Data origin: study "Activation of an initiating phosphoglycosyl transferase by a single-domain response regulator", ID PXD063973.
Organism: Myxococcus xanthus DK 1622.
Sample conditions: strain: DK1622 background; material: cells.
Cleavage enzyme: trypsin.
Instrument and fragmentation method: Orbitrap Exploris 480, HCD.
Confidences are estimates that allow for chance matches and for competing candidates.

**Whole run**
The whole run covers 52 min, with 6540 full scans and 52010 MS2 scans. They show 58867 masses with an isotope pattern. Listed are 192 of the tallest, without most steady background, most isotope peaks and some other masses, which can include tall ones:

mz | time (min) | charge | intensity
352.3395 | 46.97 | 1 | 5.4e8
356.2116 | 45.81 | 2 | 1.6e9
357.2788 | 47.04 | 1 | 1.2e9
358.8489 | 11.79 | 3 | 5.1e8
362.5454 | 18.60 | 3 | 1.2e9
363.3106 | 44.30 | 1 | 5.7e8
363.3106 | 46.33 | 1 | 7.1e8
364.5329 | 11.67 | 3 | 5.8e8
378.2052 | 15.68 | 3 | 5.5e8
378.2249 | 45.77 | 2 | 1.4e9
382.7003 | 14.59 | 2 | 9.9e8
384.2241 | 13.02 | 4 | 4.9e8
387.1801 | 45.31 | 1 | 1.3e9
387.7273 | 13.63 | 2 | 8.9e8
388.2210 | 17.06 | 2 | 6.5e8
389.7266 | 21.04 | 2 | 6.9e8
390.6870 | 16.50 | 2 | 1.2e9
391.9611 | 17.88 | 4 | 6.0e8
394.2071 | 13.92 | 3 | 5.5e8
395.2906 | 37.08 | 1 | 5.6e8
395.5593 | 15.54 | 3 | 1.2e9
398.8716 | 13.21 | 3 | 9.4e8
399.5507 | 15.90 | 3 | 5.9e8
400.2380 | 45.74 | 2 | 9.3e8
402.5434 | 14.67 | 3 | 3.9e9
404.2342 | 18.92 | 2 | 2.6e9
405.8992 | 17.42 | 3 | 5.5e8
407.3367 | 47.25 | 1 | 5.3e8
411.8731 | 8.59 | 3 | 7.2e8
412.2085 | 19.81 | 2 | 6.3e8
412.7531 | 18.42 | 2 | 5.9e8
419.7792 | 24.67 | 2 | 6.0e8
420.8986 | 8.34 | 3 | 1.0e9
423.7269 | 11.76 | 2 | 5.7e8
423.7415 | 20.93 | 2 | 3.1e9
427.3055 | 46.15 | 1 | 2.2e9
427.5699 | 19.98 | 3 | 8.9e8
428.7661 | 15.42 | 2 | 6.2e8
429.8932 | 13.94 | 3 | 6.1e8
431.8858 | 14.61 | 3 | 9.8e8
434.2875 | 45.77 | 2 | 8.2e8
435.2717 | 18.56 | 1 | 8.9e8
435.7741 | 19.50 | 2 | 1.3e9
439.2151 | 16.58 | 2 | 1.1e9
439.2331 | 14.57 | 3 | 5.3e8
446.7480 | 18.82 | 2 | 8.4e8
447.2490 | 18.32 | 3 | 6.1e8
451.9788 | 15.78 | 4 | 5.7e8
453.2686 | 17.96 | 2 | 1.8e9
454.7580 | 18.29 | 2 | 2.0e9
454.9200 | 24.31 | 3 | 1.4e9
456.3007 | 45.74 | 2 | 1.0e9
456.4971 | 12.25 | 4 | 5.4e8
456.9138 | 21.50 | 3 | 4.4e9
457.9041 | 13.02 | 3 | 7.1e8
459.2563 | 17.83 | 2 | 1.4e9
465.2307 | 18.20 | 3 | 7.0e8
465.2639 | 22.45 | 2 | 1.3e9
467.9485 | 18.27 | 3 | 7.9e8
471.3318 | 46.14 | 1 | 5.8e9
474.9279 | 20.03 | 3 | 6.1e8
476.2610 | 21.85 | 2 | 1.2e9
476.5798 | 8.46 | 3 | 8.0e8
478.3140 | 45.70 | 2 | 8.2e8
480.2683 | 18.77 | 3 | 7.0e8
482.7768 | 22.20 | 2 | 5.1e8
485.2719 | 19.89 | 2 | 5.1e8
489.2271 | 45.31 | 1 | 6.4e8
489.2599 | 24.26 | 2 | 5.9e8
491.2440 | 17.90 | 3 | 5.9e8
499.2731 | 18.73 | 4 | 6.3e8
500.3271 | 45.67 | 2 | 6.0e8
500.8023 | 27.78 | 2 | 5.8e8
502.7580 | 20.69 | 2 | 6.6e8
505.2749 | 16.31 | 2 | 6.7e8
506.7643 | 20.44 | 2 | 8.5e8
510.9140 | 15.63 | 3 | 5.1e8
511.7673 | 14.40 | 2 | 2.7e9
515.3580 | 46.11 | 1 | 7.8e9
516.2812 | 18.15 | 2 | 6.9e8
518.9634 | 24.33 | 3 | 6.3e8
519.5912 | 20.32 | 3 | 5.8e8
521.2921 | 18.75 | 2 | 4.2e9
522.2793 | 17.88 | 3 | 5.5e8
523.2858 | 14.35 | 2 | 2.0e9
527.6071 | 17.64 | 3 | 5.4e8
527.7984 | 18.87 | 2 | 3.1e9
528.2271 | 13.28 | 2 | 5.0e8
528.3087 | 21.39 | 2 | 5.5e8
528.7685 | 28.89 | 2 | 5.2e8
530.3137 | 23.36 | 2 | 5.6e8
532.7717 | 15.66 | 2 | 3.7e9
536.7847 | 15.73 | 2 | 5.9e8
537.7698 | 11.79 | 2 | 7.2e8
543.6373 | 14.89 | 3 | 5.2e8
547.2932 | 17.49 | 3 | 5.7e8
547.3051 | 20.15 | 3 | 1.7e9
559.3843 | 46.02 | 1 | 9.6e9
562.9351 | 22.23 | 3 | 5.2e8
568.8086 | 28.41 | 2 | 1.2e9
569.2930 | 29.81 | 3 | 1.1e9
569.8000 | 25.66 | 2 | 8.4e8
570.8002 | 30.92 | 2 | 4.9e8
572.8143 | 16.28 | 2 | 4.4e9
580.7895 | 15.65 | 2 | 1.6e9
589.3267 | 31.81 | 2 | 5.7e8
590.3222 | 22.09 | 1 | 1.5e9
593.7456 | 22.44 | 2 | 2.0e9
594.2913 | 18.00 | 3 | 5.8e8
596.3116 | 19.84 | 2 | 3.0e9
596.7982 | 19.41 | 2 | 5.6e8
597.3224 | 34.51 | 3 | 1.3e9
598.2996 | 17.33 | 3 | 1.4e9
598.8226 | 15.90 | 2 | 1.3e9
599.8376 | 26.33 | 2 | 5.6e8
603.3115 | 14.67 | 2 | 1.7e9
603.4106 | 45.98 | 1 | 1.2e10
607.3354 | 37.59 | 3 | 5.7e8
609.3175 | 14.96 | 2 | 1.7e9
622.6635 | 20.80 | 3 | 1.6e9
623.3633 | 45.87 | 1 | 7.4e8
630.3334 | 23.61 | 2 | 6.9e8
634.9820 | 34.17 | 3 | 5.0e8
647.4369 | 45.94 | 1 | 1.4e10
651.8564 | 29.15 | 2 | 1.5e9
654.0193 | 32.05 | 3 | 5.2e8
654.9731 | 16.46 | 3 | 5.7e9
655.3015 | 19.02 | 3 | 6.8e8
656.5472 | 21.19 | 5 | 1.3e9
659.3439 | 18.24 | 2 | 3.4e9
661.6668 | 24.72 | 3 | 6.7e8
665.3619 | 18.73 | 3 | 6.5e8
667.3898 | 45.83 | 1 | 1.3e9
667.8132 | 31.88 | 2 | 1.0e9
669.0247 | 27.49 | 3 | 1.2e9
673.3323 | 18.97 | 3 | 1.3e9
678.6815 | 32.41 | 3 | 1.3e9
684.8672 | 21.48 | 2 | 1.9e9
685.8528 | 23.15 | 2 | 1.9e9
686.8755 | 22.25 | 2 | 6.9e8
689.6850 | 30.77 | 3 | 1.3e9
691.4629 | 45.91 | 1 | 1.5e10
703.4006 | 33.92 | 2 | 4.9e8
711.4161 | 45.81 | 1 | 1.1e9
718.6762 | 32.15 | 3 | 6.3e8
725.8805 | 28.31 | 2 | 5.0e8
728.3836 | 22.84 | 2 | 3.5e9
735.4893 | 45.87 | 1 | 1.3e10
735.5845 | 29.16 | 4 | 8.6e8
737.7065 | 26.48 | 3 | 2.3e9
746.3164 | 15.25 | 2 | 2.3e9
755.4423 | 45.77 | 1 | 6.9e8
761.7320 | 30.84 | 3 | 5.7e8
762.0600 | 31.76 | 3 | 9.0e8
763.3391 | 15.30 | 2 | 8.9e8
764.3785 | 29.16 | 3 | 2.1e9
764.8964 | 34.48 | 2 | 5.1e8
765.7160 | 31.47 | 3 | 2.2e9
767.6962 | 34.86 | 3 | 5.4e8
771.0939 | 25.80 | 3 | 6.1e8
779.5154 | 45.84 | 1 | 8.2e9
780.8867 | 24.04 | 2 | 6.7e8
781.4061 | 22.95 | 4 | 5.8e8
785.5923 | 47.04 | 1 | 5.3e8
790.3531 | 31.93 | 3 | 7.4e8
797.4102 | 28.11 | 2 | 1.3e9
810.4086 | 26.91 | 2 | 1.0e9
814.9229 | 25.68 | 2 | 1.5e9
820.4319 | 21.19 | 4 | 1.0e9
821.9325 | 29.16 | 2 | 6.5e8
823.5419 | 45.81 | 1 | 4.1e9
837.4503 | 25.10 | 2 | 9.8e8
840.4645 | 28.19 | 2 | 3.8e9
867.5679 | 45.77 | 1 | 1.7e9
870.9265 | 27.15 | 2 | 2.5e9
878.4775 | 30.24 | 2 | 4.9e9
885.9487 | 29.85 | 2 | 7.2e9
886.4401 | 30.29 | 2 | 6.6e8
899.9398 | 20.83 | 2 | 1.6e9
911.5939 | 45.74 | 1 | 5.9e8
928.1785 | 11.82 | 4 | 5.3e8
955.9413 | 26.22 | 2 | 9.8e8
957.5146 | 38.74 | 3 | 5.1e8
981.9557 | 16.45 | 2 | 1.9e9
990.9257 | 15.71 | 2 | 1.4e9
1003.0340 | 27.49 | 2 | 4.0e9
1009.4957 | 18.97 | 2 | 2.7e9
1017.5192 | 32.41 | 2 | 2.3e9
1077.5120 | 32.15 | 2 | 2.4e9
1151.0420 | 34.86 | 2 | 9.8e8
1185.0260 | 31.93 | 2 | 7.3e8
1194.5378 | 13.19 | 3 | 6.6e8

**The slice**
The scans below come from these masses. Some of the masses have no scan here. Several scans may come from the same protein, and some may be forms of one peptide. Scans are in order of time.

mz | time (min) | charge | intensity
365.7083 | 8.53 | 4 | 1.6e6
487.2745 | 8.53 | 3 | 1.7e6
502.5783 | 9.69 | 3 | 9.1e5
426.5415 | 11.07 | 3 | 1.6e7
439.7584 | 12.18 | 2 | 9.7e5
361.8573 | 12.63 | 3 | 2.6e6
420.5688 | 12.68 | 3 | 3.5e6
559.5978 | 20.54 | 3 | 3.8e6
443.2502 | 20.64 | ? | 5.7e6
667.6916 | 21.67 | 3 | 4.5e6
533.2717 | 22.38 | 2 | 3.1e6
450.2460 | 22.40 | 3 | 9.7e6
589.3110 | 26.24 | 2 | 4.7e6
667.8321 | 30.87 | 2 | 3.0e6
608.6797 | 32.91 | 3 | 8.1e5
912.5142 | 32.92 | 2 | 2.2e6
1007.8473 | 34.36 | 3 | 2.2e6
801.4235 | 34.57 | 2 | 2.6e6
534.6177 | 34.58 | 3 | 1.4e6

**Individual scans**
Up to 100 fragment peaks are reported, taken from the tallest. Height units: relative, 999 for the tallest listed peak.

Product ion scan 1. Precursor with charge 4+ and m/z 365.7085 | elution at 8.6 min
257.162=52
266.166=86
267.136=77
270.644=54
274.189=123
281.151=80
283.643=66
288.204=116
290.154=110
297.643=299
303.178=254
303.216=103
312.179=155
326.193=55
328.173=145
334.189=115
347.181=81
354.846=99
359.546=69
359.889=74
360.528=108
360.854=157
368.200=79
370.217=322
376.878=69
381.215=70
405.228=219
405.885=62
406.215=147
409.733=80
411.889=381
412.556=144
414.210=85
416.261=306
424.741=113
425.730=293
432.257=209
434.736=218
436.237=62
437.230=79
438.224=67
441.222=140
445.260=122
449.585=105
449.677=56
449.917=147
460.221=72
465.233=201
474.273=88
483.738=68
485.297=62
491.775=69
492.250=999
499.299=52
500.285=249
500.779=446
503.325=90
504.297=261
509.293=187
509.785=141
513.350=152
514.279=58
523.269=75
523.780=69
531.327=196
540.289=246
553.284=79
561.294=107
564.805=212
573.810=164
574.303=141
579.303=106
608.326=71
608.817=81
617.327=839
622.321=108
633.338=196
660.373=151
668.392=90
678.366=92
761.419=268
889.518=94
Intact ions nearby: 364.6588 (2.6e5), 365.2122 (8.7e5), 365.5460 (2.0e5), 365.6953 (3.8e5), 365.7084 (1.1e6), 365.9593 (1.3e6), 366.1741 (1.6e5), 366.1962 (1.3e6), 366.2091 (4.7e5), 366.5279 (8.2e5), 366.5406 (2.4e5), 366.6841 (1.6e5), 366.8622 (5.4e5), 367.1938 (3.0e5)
Matched peaks:
y2: 303.216
y3: 432.257
y4: 531.327
y4++: 266.166
y5: 660.373
y6: 761.419
y6++: 381.215
y7: 889.518
y7++: 445.260
y8++: 509.293
y9++: 573.810
y10++: 617.327
y10+++: 411.889
y11+++: 449.585
b10++: 579.303
y4-H2O++: 257.162
y8-H2O++: 500.285
y8-NH3++: 500.779
y9-H2O++: 564.805
y10-H2O++: 608.326
y10-NH3++: 608.817
y11+++ isotope: 449.917
Peptide: LLSEQKTEVERK (confidence 99%)
Source protein: histidine kinase (MXAN_0712, Q1DEE3)
Apparently also in the isolation window: RGNHEVMVR [z=3] - y2 274.189, b3 328.173, y3 405.228, b4 465.233, y4 504.297, y5 633.338

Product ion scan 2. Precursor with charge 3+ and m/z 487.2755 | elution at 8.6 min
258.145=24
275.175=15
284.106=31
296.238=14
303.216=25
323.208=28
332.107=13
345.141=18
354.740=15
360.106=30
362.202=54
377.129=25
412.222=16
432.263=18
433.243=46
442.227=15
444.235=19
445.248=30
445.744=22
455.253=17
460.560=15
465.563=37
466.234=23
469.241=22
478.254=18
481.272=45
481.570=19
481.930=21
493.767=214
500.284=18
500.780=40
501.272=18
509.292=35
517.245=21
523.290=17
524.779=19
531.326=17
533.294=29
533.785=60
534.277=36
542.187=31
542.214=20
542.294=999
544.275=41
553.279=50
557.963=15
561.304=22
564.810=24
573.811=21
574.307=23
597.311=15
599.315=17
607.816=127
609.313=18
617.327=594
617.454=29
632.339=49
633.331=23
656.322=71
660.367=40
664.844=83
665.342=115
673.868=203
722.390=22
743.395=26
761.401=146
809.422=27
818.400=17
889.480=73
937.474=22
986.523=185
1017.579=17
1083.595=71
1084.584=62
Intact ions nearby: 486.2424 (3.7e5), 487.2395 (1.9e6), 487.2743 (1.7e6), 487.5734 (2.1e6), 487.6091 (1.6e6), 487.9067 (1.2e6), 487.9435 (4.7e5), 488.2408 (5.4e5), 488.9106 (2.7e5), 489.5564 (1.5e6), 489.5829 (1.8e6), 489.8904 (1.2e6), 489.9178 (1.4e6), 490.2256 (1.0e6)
Same neutral mass as scan 1, at another charge and at about the same time. Recurring here: scan 1's y2, y3, y4, y5, y6, y8++, y9++ and y10++.
Matched peaks:
y2: 303.216
y3: 432.263
y4: 531.326
y5: 660.367
y6: 761.401
y8: 1017.579
y8++: 509.292
y9++: 573.811
y10++: 617.327
y11++: 673.868
y6-H2O: 743.395
y8-H2O++: 500.284
y8-NH3++: 500.780
y9-H2O++: 564.810
y11-NH3++: 665.342
prec-H2O+++: 481.272
internal SEQ: 345.141
Peptide: LLSEQKTEVERK (confidence 99%)
Source protein: histidine kinase (MXAN_0712, Q1DEE3)
Apparently also in the isolation window: MNMPPKEAQASQK [z=3] - y2 275.175, y3 362.202, y4 433.243, y5 561.304, y6 632.339, y8 889.480, y9 986.523

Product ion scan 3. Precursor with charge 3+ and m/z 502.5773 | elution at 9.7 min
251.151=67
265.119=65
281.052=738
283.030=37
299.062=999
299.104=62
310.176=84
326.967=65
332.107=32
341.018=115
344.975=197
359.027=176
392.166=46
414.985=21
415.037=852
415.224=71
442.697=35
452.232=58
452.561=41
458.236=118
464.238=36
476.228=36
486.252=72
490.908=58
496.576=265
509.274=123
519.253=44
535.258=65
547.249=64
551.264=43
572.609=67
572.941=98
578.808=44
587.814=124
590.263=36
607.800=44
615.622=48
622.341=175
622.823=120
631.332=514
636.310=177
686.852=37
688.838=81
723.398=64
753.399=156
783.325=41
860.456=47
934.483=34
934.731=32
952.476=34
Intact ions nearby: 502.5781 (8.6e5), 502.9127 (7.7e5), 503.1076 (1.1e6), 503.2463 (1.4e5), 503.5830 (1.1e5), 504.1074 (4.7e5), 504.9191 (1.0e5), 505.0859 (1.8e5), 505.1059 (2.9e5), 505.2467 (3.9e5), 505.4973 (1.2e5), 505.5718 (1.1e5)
Matched peaks:
y2: 310.176
y4: 509.274
y6: 723.398
y7: 860.456
y10++: 587.814
y11++: 631.332
y12+++: 464.238
b3: 332.107
b7: 783.325
b7++: 392.166
b8++: 442.697
y8-H2O++: 486.252
y10-H2O++: 578.808
y11-NH3++: 622.823
y12-H2O++: 686.852
b11-NH3++: 590.263
prec-H2O+++: 496.576
Peptide: DESGKEHTLAQYK (confidence 99%)
Source protein: Thioredoxin domain-containing protein (MXAN_0290, Q1DFK3)

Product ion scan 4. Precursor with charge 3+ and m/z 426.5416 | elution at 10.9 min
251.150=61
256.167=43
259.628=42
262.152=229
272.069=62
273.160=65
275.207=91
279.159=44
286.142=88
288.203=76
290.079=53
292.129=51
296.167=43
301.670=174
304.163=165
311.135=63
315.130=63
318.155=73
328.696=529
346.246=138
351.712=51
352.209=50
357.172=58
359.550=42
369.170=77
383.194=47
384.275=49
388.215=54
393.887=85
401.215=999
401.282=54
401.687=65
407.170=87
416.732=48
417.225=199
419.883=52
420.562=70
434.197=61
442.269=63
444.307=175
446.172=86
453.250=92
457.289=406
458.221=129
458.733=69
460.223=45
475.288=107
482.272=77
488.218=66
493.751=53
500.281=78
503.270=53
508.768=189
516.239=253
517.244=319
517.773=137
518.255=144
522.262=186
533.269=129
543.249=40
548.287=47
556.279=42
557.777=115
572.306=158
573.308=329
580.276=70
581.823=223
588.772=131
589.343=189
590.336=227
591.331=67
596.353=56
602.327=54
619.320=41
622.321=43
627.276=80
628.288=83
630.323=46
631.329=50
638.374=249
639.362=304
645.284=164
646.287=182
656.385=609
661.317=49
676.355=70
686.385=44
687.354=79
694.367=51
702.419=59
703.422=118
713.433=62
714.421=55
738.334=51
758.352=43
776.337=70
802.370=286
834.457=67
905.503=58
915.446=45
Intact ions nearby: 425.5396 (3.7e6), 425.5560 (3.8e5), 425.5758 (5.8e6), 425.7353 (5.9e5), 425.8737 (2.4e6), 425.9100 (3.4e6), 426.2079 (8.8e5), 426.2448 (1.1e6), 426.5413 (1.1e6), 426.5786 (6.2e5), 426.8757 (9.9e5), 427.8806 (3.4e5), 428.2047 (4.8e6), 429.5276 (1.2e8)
Matched peaks:
y4: 457.289
y5: 572.306
y6: 687.354
y7: 802.370
y7++: 401.687
y8: 915.446
y9++: 493.751
y10++: 522.262
y11++: 557.777
b3: 292.129
Peptide: YAGAIDDDPRGK (confidence 90%)
Source protein: Thioredoxin domain-containing protein (MXAN_0290, Q1DFK3)
Apparently also in the isolation window: VKEC[+57.0215]IEDPER [z=3] - y2 304.163, y3 401.215, y4 516.239, b4 517.244, b5 630.323, y5 645.284

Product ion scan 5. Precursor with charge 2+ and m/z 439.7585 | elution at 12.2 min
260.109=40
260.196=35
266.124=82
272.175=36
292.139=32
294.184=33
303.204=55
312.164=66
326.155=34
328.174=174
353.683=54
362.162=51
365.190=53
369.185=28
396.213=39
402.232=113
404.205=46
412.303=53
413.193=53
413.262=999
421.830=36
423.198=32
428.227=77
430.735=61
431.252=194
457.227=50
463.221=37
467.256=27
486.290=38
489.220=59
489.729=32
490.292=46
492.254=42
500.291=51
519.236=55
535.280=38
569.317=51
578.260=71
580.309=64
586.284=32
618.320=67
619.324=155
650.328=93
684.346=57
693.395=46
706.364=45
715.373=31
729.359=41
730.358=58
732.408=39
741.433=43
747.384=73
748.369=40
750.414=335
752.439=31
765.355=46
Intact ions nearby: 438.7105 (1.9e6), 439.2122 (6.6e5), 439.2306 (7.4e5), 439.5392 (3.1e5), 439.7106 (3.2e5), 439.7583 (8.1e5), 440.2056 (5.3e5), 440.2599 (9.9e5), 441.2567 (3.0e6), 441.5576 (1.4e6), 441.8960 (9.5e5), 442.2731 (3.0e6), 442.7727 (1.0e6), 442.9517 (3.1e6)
Matched peaks:
y2: 294.184
y5: 580.309
y6: 693.395
y7: 750.414
b7: 732.408
y4-NH3: 492.254
b5-NH3: 467.256
b7-NH3: 715.373
prec-NH3++: 431.252
Peptide: KGLANTFK (confidence 85%) / another sequence or form (confidence 15%)
Source protein: histidine kinase (MXAN_0712, Q1DEE3)

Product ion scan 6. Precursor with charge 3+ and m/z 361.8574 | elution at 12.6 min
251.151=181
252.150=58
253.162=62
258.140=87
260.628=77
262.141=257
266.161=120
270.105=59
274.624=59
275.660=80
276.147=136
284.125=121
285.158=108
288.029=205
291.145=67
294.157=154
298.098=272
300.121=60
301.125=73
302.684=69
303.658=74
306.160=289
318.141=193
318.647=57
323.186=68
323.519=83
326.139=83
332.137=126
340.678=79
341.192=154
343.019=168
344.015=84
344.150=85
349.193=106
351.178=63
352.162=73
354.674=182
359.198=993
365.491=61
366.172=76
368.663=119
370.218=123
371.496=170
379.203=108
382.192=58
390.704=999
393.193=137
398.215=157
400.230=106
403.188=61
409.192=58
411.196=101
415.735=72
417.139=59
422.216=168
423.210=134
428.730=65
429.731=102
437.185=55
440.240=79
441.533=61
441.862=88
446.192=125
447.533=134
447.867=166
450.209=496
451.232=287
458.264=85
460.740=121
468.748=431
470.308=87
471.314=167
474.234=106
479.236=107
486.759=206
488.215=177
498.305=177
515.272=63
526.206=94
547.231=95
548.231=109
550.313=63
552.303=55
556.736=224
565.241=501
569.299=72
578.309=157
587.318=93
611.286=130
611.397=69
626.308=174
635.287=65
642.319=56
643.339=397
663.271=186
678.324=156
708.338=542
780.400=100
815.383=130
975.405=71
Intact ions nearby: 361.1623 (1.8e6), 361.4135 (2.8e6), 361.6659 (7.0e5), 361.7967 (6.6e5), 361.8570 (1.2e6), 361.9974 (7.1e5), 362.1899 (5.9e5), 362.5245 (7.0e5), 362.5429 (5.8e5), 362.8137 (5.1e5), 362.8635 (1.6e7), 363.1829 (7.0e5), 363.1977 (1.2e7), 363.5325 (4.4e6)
Matched peaks:
y2: 262.141
y3: 359.198
y4: 458.264
y6: 643.339
y7: 780.400
y7++: 390.704
y8++: 440.240
y9++: 468.748
b6: 626.308
y5-NH3: 569.299
y7-NH3++: 382.192
b4-H2O: 423.210
b7-NH3: 708.338
b7-NH3++: 354.674
internal GQV: 285.158
internal GVH: 294.157
internal GVHG: 351.178
internal VHGQ: 422.216
Peptide: FGVHGQVPDK (confidence 99%)
Source protein: 1-acyl-sn-glycerol-3-phosphate acyltransferase (MXAN_3969, Q1D5C4)
Apparently also in the isolation window: TDLHC[+57.0215]HLDGSMR [z=4] - y2 306.160, y3 393.193, y5 565.241, y6 678.324, y7 815.383

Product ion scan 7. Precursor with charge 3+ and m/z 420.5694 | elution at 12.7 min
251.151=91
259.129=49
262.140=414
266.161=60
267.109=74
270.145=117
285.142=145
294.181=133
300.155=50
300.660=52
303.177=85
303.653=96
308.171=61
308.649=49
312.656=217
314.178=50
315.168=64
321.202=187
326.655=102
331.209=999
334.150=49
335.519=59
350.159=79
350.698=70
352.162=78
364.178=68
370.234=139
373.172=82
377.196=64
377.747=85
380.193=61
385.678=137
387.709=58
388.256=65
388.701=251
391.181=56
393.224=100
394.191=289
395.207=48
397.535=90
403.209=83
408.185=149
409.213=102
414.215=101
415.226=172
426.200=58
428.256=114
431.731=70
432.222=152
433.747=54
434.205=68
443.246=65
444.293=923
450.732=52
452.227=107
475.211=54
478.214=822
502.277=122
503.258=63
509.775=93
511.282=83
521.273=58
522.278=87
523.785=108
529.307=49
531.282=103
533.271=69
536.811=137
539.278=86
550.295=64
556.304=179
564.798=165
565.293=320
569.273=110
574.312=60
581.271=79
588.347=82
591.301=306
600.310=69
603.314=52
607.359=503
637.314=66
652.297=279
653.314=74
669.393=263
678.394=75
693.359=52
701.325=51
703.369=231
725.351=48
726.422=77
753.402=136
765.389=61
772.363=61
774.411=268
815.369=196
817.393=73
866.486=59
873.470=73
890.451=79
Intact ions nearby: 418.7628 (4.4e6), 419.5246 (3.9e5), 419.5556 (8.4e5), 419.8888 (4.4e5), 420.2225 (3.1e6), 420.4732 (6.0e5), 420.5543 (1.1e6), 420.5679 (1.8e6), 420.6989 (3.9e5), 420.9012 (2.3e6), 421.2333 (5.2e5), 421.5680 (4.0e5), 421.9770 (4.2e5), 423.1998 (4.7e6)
Matched peaks:
y4++: 266.161
y5: 588.347
y6: 703.369
y7: 774.411
y7++: 387.709
y8: 873.470
y10++: 531.282
y10-H2O++: 522.278
Peptide: VVTSVAN[+0.9840]GDLKR (confidence 65%) / another sequence or form (confidence 35%)
Source protein: histidine kinase (MXAN_0712, Q1DEE3), if the peptide is right

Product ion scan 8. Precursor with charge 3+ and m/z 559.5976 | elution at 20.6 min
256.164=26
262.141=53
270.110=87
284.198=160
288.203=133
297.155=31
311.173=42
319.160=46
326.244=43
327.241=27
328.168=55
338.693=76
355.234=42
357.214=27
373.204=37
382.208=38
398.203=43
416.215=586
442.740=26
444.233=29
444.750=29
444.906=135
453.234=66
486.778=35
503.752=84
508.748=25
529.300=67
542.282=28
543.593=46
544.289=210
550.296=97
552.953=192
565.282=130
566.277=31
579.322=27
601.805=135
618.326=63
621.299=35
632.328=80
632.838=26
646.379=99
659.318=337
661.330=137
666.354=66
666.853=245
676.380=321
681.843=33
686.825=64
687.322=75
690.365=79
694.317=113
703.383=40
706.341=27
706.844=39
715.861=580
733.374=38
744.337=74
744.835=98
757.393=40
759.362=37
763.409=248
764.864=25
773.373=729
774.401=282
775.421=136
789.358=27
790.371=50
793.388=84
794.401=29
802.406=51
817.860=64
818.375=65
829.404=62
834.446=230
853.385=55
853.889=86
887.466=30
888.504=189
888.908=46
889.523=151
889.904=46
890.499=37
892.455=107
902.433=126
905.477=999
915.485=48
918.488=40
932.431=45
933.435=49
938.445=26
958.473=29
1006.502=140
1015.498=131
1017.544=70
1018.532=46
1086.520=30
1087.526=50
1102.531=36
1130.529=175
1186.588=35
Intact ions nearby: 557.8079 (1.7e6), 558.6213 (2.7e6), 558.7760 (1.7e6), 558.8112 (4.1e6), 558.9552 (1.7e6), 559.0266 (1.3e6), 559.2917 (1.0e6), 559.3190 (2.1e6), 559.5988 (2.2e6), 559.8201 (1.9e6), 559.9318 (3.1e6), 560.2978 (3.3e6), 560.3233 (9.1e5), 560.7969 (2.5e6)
Matched peaks:
y2: 262.141
y3: 319.160
y4: 416.215
y5: 529.300
y9++: 486.778
y10++: 544.289
y11++: 601.805
y12++: 659.318
y13++: 715.861
y14++: 773.373
y4-H2O: 398.203
y14-NH3++: 764.864
internal PGD: 270.110
Peptide: MDIDDDRSSILPGDK (confidence 99%)
Source protein: histidine kinase (MXAN_0712, Q1DEE3)
Apparently also in the isolation window: VELEGETIVK [z=2] - y6 646.379, y7 775.421, y8 888.504, y9 1017.544

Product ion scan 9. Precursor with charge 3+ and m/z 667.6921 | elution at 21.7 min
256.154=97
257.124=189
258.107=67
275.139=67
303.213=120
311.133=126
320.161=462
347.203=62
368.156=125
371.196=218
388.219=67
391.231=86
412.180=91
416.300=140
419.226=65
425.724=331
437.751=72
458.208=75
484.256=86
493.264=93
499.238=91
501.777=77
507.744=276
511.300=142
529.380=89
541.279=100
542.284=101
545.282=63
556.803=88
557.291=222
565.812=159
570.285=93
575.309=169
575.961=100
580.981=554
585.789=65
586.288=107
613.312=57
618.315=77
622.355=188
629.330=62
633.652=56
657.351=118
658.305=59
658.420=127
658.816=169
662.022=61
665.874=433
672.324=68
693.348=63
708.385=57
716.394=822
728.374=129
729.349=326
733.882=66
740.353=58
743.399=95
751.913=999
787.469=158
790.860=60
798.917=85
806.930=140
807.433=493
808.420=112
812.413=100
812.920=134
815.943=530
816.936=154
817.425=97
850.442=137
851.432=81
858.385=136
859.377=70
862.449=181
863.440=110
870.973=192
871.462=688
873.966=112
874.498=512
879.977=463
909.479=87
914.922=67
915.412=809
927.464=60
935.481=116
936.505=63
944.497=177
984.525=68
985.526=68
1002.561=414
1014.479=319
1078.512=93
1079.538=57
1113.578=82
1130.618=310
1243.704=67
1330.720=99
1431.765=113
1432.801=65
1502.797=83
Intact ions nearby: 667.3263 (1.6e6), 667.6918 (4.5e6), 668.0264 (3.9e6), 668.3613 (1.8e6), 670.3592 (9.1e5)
Matched peaks:
y2: 303.213
y3: 416.300
y4: 529.380
y5: 658.420
y6: 787.469
y7: 874.498
y7++: 437.751
y8: 1002.561
y8++: 501.777
y9: 1130.618
y9++: 565.812
y10: 1243.704
y10++: 622.355
y11: 1330.720
y11++: 665.874
y12: 1431.765
y12++: 716.394
y13: 1502.797
y13++: 751.913
y14++: 815.943
y15++: 879.977
y16++: 944.497
b3: 371.196
b5: 570.285
b8: 871.462
y8-NH3: 985.526
y8-NH3++: 493.264
y9-NH3: 1113.578
y9-H2O++: 556.803
y9-NH3++: 557.291
y11-NH3++: 657.351
y13-NH3++: 743.399
y14-H2O++: 806.930
y14-NH3++: 807.433
y15-H2O++: 870.973
y16-H2O++: 935.481
b7-H2O: 740.353
prec-NH3+++: 662.022
internal QQ: 257.124
internal EQ: 258.107
Peptide: LEQQATSLQQSEELLKR (confidence 99%)
Source protein: histidine kinase (MXAN_0712, Q1DEE3)

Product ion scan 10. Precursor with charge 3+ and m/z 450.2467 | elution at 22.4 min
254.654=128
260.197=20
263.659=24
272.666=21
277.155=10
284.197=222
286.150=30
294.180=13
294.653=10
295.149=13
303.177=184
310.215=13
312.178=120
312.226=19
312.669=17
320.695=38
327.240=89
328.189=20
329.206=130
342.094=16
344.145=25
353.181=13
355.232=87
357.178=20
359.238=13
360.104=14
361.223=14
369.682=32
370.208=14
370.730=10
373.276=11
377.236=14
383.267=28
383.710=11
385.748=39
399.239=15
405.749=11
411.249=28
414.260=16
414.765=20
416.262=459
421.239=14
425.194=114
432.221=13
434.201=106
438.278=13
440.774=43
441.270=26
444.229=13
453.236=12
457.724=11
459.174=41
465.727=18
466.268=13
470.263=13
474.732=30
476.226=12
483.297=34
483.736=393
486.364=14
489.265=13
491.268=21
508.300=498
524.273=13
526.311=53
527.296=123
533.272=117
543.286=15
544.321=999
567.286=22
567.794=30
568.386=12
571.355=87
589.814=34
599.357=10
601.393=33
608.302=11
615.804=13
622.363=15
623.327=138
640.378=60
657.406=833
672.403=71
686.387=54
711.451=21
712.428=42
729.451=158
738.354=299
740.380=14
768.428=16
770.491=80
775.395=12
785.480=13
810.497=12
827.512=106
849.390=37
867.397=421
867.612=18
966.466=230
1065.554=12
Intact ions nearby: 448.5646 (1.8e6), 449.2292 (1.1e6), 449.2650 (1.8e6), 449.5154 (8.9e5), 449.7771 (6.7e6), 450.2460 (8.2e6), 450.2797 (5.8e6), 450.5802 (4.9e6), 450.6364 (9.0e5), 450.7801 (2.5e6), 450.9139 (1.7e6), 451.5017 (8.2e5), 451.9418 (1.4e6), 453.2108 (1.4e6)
Matched peaks:
y2: 312.178
y3: 411.249
y4: 508.300
y4++: 254.654
y5: 623.327
y6: 738.354
y6++: 369.682
y7: 867.397
y7++: 434.201
y8: 966.466
y8++: 483.736
y9++: 533.272
y10++: 589.814
b3: 284.197
b4: 383.267
y2-NH3: 295.149
y7-H2O: 849.390
y7-H2O++: 425.194
y8-H2O++: 474.732
internal LVV: 312.226
internal VVE: 328.189
internal EDD-H2O: 342.094
internal VED: 344.145
internal EDD: 360.104
internal LVVE: 441.270
internal VEDD: 459.174
Peptide: GLLVVEDDPVHR (confidence 99%)
Source protein: histidine kinase (MXAN_0712, Q1DEE3)
Apparently also in the isolation window: AGLLQLQR [z=2] - y2 303.177, b4 355.232, y3 416.262, b5 483.297, y4 544.321, y5 657.406, y6 770.491, y7 827.512

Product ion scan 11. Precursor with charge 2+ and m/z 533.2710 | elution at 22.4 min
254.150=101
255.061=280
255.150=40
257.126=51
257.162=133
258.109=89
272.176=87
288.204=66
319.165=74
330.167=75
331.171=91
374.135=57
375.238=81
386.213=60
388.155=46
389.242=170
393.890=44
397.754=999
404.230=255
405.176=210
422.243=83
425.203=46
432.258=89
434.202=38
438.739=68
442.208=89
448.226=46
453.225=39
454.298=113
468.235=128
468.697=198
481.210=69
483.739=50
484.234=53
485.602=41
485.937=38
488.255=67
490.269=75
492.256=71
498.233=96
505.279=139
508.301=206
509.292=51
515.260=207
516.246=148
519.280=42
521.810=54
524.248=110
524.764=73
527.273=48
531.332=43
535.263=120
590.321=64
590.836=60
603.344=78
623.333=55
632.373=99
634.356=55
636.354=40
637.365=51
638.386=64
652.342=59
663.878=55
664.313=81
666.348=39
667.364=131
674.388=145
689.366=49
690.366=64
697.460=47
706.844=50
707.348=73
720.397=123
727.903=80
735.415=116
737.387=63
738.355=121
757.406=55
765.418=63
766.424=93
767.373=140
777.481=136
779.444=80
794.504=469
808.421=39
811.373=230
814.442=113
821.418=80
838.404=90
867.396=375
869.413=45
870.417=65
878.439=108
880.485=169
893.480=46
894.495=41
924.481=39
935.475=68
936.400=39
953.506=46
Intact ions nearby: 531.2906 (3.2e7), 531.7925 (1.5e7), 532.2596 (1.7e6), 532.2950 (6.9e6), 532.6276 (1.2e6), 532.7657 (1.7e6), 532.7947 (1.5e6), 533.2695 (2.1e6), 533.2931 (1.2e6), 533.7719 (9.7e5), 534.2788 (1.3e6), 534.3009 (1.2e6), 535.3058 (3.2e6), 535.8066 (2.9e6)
Relative to scan 10, this peptide measures about 283.19 Da lighter. The two peak together, so the shorter may have broken off the longer in the ion source. Shared peaks include scan 10's y4, y5, y6, y7, y7++ and y8++.
Matched peaks:
y4: 508.301
y5: 623.333
y6: 738.355
y7: 867.396
y7++: 434.202
y8++: 483.739
b4-H2O: 425.203
prec-NH3++: 524.764
Peptide: VVEDDPVHR (confidence 80%) / another sequence or form (confidence 20%)
Source protein: histidine kinase (MXAN_0712, Q1DEE3), if the peptide is right

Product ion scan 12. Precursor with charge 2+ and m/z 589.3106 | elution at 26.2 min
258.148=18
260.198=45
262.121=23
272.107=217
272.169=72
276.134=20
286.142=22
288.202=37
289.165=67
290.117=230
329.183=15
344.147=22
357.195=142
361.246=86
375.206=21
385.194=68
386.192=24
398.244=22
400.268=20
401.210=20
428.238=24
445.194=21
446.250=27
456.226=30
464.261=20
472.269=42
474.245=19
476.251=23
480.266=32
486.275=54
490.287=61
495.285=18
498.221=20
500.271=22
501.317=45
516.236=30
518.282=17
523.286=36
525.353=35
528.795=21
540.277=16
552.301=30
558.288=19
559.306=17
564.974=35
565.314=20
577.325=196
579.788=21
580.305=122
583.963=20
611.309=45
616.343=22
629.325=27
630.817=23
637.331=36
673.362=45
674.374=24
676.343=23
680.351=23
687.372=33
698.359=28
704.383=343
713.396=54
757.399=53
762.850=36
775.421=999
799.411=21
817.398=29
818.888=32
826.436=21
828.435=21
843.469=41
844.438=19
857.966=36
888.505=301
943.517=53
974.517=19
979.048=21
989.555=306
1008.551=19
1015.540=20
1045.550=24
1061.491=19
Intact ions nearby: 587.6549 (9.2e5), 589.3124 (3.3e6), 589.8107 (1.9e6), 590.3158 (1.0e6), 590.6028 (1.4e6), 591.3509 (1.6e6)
Matched peaks:
y2: 260.198
y3: 361.246
y4: 490.287
y6: 704.383
y7: 775.421
y8: 888.505
y9: 989.555
y9++: 495.285
b3: 290.117
b5: 474.245
y9-H2O++: 486.275
b3-H2O: 272.107
b4-H2O: 385.194
b5-H2O: 456.226
a3: 262.121
prec-H2O++: 580.305
internal ADV: 286.142
internal DVE: 344.147
internal DVET: 445.194
Peptide: GMTLADVETLK (confidence 99%)
Source protein: 1-acyl-sn-glycerol-3-phosphate acyltransferase (MXAN_3969, Q1D5C4)

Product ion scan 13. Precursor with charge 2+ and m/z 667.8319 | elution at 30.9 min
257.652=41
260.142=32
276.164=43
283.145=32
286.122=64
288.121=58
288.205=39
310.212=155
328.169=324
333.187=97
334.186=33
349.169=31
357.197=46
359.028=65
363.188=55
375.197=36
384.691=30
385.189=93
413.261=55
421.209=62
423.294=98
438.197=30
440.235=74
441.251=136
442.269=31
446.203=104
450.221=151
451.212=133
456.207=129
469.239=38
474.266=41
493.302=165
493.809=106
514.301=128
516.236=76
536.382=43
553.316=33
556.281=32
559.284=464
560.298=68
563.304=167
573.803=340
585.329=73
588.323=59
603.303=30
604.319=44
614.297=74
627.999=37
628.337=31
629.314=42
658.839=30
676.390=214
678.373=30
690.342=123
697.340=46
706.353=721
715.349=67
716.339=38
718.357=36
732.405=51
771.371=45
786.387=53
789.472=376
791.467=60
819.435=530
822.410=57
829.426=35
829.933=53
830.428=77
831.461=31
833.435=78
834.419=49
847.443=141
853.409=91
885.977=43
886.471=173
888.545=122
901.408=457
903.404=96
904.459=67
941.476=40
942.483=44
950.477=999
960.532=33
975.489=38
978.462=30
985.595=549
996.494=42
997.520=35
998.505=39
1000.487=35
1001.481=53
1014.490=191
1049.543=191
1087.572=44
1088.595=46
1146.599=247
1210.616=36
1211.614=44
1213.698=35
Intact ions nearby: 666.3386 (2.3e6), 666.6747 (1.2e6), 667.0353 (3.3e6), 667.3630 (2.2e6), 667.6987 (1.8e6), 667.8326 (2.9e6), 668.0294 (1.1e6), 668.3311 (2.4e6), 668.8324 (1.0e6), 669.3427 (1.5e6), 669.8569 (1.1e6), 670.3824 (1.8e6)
Matched peaks:
y2: 276.164
y3: 333.187
y5: 559.284
y6: 706.353
y7: 819.435
y8: 950.477
y9: 1049.543
y10: 1146.599
y10++: 573.803
b3: 286.122
b4: 385.189
b5: 516.236
b6: 629.314
a4: 357.197
internal EGT: 288.121
internal MPV: 328.169
internal PVMI: 441.251
internal PVMIF: 588.323
Peptide: GMPVMIFPEGTR (confidence 99%)
Source protein: 1-acyl-sn-glycerol-3-phosphate acyltransferase (MXAN_3969, Q1D5C4)
Apparently also in the isolation window: MKADPATADIPVIIISSEK [z=3] - b2 260.142, y3 363.188, b4 446.203, y4 450.221, y5 563.304, b6 614.297, y6 676.390, b7 715.349, b8 786.387, y7 789.472, y8 888.545, b9 901.408, y9 985.595, b10 1014.490, b12 1210.616, y11 1213.698

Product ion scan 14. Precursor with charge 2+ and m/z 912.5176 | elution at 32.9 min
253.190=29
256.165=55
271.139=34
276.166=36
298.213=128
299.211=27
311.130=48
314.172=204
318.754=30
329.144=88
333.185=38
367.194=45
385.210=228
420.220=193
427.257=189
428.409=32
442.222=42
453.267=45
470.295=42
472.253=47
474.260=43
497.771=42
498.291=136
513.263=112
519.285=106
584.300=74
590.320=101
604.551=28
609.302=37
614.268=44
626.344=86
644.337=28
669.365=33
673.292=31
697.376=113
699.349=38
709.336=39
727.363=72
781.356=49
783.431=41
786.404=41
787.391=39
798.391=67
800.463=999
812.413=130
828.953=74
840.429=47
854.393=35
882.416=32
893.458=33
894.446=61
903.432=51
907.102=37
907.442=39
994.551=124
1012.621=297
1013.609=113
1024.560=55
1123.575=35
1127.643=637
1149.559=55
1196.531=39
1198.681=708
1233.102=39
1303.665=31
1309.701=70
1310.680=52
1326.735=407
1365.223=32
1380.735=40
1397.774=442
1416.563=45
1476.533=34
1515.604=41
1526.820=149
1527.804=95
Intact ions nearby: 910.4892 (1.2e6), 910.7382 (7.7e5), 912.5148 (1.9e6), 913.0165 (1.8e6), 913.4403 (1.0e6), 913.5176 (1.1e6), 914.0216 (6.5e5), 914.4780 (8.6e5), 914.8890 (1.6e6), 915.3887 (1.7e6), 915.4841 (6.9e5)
Matched peaks:
y2: 276.166
y3: 333.185
y4: 420.220
y5: 519.285
y6: 590.320
y8: 800.463
y10: 1012.621
y11: 1127.643
y12: 1198.681
y13: 1326.735
y14: 1397.774
y15: 1526.820
b3: 298.213
b4: 427.257
b5: 498.291
b6: 626.344
b7: 697.376
b8: 812.413
b10: 1024.560
y8-NH3: 783.431
y13-NH3: 1309.701
y14-NH3: 1380.735
b9-H2O: 893.458
b9-NH3: 894.446
a5: 470.295
internal AQA: 271.139
internal AIE: 314.172
internal EAQ: 329.144
internal AIEA: 385.210
Peptide: LAIEAQADVLPLAVSGTR (confidence 99%)
Source protein: 1-acyl-sn-glycerol-3-phosphate acyltransferase (MXAN_3969, Q1D5C4)

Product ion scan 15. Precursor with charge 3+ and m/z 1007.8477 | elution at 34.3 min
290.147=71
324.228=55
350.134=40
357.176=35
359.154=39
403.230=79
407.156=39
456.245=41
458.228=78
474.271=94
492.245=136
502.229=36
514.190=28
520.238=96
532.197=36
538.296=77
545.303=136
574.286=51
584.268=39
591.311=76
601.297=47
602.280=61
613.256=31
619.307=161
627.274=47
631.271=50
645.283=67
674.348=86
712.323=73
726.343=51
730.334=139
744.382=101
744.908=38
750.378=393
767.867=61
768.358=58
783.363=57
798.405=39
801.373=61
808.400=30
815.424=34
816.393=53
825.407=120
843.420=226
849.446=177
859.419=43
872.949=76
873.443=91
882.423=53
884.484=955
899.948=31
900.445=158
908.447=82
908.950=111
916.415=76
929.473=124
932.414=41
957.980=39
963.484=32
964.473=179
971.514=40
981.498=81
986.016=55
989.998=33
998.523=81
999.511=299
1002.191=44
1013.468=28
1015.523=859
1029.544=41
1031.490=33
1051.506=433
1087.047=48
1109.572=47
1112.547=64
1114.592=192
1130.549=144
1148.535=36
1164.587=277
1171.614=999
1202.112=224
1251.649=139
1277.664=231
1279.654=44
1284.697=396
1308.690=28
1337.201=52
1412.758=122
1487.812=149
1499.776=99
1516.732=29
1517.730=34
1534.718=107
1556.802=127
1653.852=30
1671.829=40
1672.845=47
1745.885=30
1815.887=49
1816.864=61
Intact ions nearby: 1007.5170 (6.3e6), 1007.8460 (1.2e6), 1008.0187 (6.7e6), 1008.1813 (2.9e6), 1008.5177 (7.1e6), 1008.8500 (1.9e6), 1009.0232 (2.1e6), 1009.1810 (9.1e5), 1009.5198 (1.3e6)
Matched peaks:
y4: 538.296
y6: 750.378
y7: 849.446
y8: 964.473
y9: 1051.506
y10: 1164.587
y11: 1277.664
y13: 1487.812
y19++: 1109.572
y21++: 1202.112
y22++: 1251.649
b3: 350.134
b4: 407.156
b5: 520.238
b6: 619.307
b11: 1148.535
b14: 1534.718
b14++: 767.867
b15++: 816.393
b17++: 929.473
b18++: 986.016
b20++: 1087.047
y10-NH3++: 574.286
b5-H2O: 502.229
b6-H2O: 601.297
a5: 492.245
a6: 591.311
internal PIL: 324.228
internal GEGL: 357.176
Peptide: YGEGLVGQC[+57.0215]ALEKEPILLSDVPDSYIR (confidence 99%)
Source protein: histidine kinase (MXAN_0712, Q1DEE3)
Apparently also in the isolation window: VVGSDGSQLGVMPLEAALDR [z=2] - y2 290.147, y3 403.230, b5 458.228, y5 545.303, b7 602.280, y6 674.348, b8 730.334, b9 843.420, y8 884.484, b10 900.445, b11 999.511, y9 1015.523, y10 1114.592, b12 1130.549, y11 1171.614, y12 1284.697, y13 1412.758, y15 1556.802, y16 1671.829, y18 1815.887

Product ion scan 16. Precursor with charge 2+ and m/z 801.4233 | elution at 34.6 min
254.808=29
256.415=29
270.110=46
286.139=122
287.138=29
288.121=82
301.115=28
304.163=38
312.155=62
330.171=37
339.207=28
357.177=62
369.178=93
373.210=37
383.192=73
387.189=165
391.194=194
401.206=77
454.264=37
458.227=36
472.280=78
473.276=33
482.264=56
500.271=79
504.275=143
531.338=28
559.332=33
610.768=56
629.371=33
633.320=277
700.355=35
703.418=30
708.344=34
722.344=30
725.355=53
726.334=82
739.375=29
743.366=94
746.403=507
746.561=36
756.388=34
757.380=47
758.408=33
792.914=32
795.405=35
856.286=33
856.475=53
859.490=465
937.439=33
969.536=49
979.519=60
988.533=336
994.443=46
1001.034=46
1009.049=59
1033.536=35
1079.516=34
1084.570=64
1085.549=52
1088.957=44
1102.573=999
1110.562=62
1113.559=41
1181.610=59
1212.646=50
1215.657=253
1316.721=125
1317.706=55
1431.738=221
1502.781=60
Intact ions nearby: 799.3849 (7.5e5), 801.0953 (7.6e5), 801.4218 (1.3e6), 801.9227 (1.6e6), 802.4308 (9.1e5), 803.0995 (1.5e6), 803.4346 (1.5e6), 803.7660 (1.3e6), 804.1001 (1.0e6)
Matched peaks:
y2: 304.163
y3: 391.194
y4: 504.275
y5: 633.320
y6: 746.403
y7: 859.490
y8: 988.533
y9: 1102.573
y10: 1215.657
y11: 1316.721
y12: 1431.738
y13: 1502.781
b3: 286.139
b4: 387.189
b5: 500.271
b7: 743.366
b9: 969.536
y2-NH3: 287.138
y9-H2O: 1084.570
y9-NH3: 1085.549
b4-H2O: 369.178
b5-H2O: 482.264
b7-H2O: 725.355
b7-NH3: 726.334
a5: 472.280
prec-NH3++: 792.914
internal ADT-H2O: 270.110
internal ADT: 288.121
internal LNE: 357.177
internal ADTL: 401.206
internal TLNE: 458.227
Peptide: VADTLNEIIELSER (confidence 99%)
Source protein: histidine kinase (MXAN_0712, Q1DEE3)

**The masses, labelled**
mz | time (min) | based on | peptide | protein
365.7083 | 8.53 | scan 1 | LLSEQKTEVERK | histidine kinase (Q1DEE3)
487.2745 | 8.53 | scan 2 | LLSEQKTEVERK | histidine kinase (Q1DEE3)
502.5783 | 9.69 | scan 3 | DESGKEHTLAQYK | Thioredoxin domain-containing protein (Q1DFK3)
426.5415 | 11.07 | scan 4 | YAGAIDDDPRGK | Thioredoxin domain-containing protein (Q1DFK3)
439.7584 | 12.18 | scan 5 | KGLANTFK | histidine kinase (Q1DEE3)
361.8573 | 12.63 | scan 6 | FGVHGQVPDK | 1-acyl-sn-glycerol-3-phosphate acyltransferase (Q1D5C4)
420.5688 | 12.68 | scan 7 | VVTSVAN[+0.9840]GDLKR (uncertain) | histidine kinase (Q1DEE3), if the peptide is right
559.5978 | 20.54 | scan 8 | MDIDDDRSSILPGDK | histidine kinase (Q1DEE3)
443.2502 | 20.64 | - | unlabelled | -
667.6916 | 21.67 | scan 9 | LEQQATSLQQSEELLKR | histidine kinase (Q1DEE3)
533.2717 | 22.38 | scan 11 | VVEDDPVHR (uncertain) | histidine kinase (Q1DEE3), if the peptide is right
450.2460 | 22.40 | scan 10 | GLLVVEDDPVHR | histidine kinase (Q1DEE3)
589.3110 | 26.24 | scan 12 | GMTLADVETLK | 1-acyl-sn-glycerol-3-phosphate acyltransferase (Q1D5C4)
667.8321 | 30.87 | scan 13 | GMPVMIFPEGTR | 1-acyl-sn-glycerol-3-phosphate acyltransferase (Q1D5C4)
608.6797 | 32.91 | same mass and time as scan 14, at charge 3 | LAIEAQADVLPLAVSGTR | 1-acyl-sn-glycerol-3-phosphate acyltransferase (Q1D5C4)
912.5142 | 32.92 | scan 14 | LAIEAQADVLPLAVSGTR | 1-acyl-sn-glycerol-3-phosphate acyltransferase (Q1D5C4)
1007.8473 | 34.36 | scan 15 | YGEGLVGQC[+57.0215]ALEKEPILLSDVPDSYIR | histidine kinase (Q1DEE3)
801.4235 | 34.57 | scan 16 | VADTLNEIIELSER | histidine kinase (Q1DEE3)
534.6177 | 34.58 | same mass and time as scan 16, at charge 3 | VADTLNEIIELSER | histidine kinase (Q1DEE3)

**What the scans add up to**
- Scans 1, 2, 5, 8, 9, 10, 15 and 16: 7 peptides of histidine kinase (MXAN_0712, Q1DEE3). These scans cover residues 61-74, 1074-1108, 1200-1216, 1234-1245, 1550-1564 and 1687-1698 of its 1967 residues. Scans 7 and 11 may belong here too.
- Scans 3 and 4: 2 peptides of Thioredoxin domain-containing protein (MXAN_0290, Q1DFK3). These scans cover residues 36-48 and 145-156 of its 193 residues.
- Scans 6, 12, 13 and 14: 4 peptides of 1-acyl-sn-glycerol-3-phosphate acyltransferase (MXAN_3969, Q1D5C4). These scans cover residues 66-75, 150-161, 177-194 and 221-231 of its 263 residues.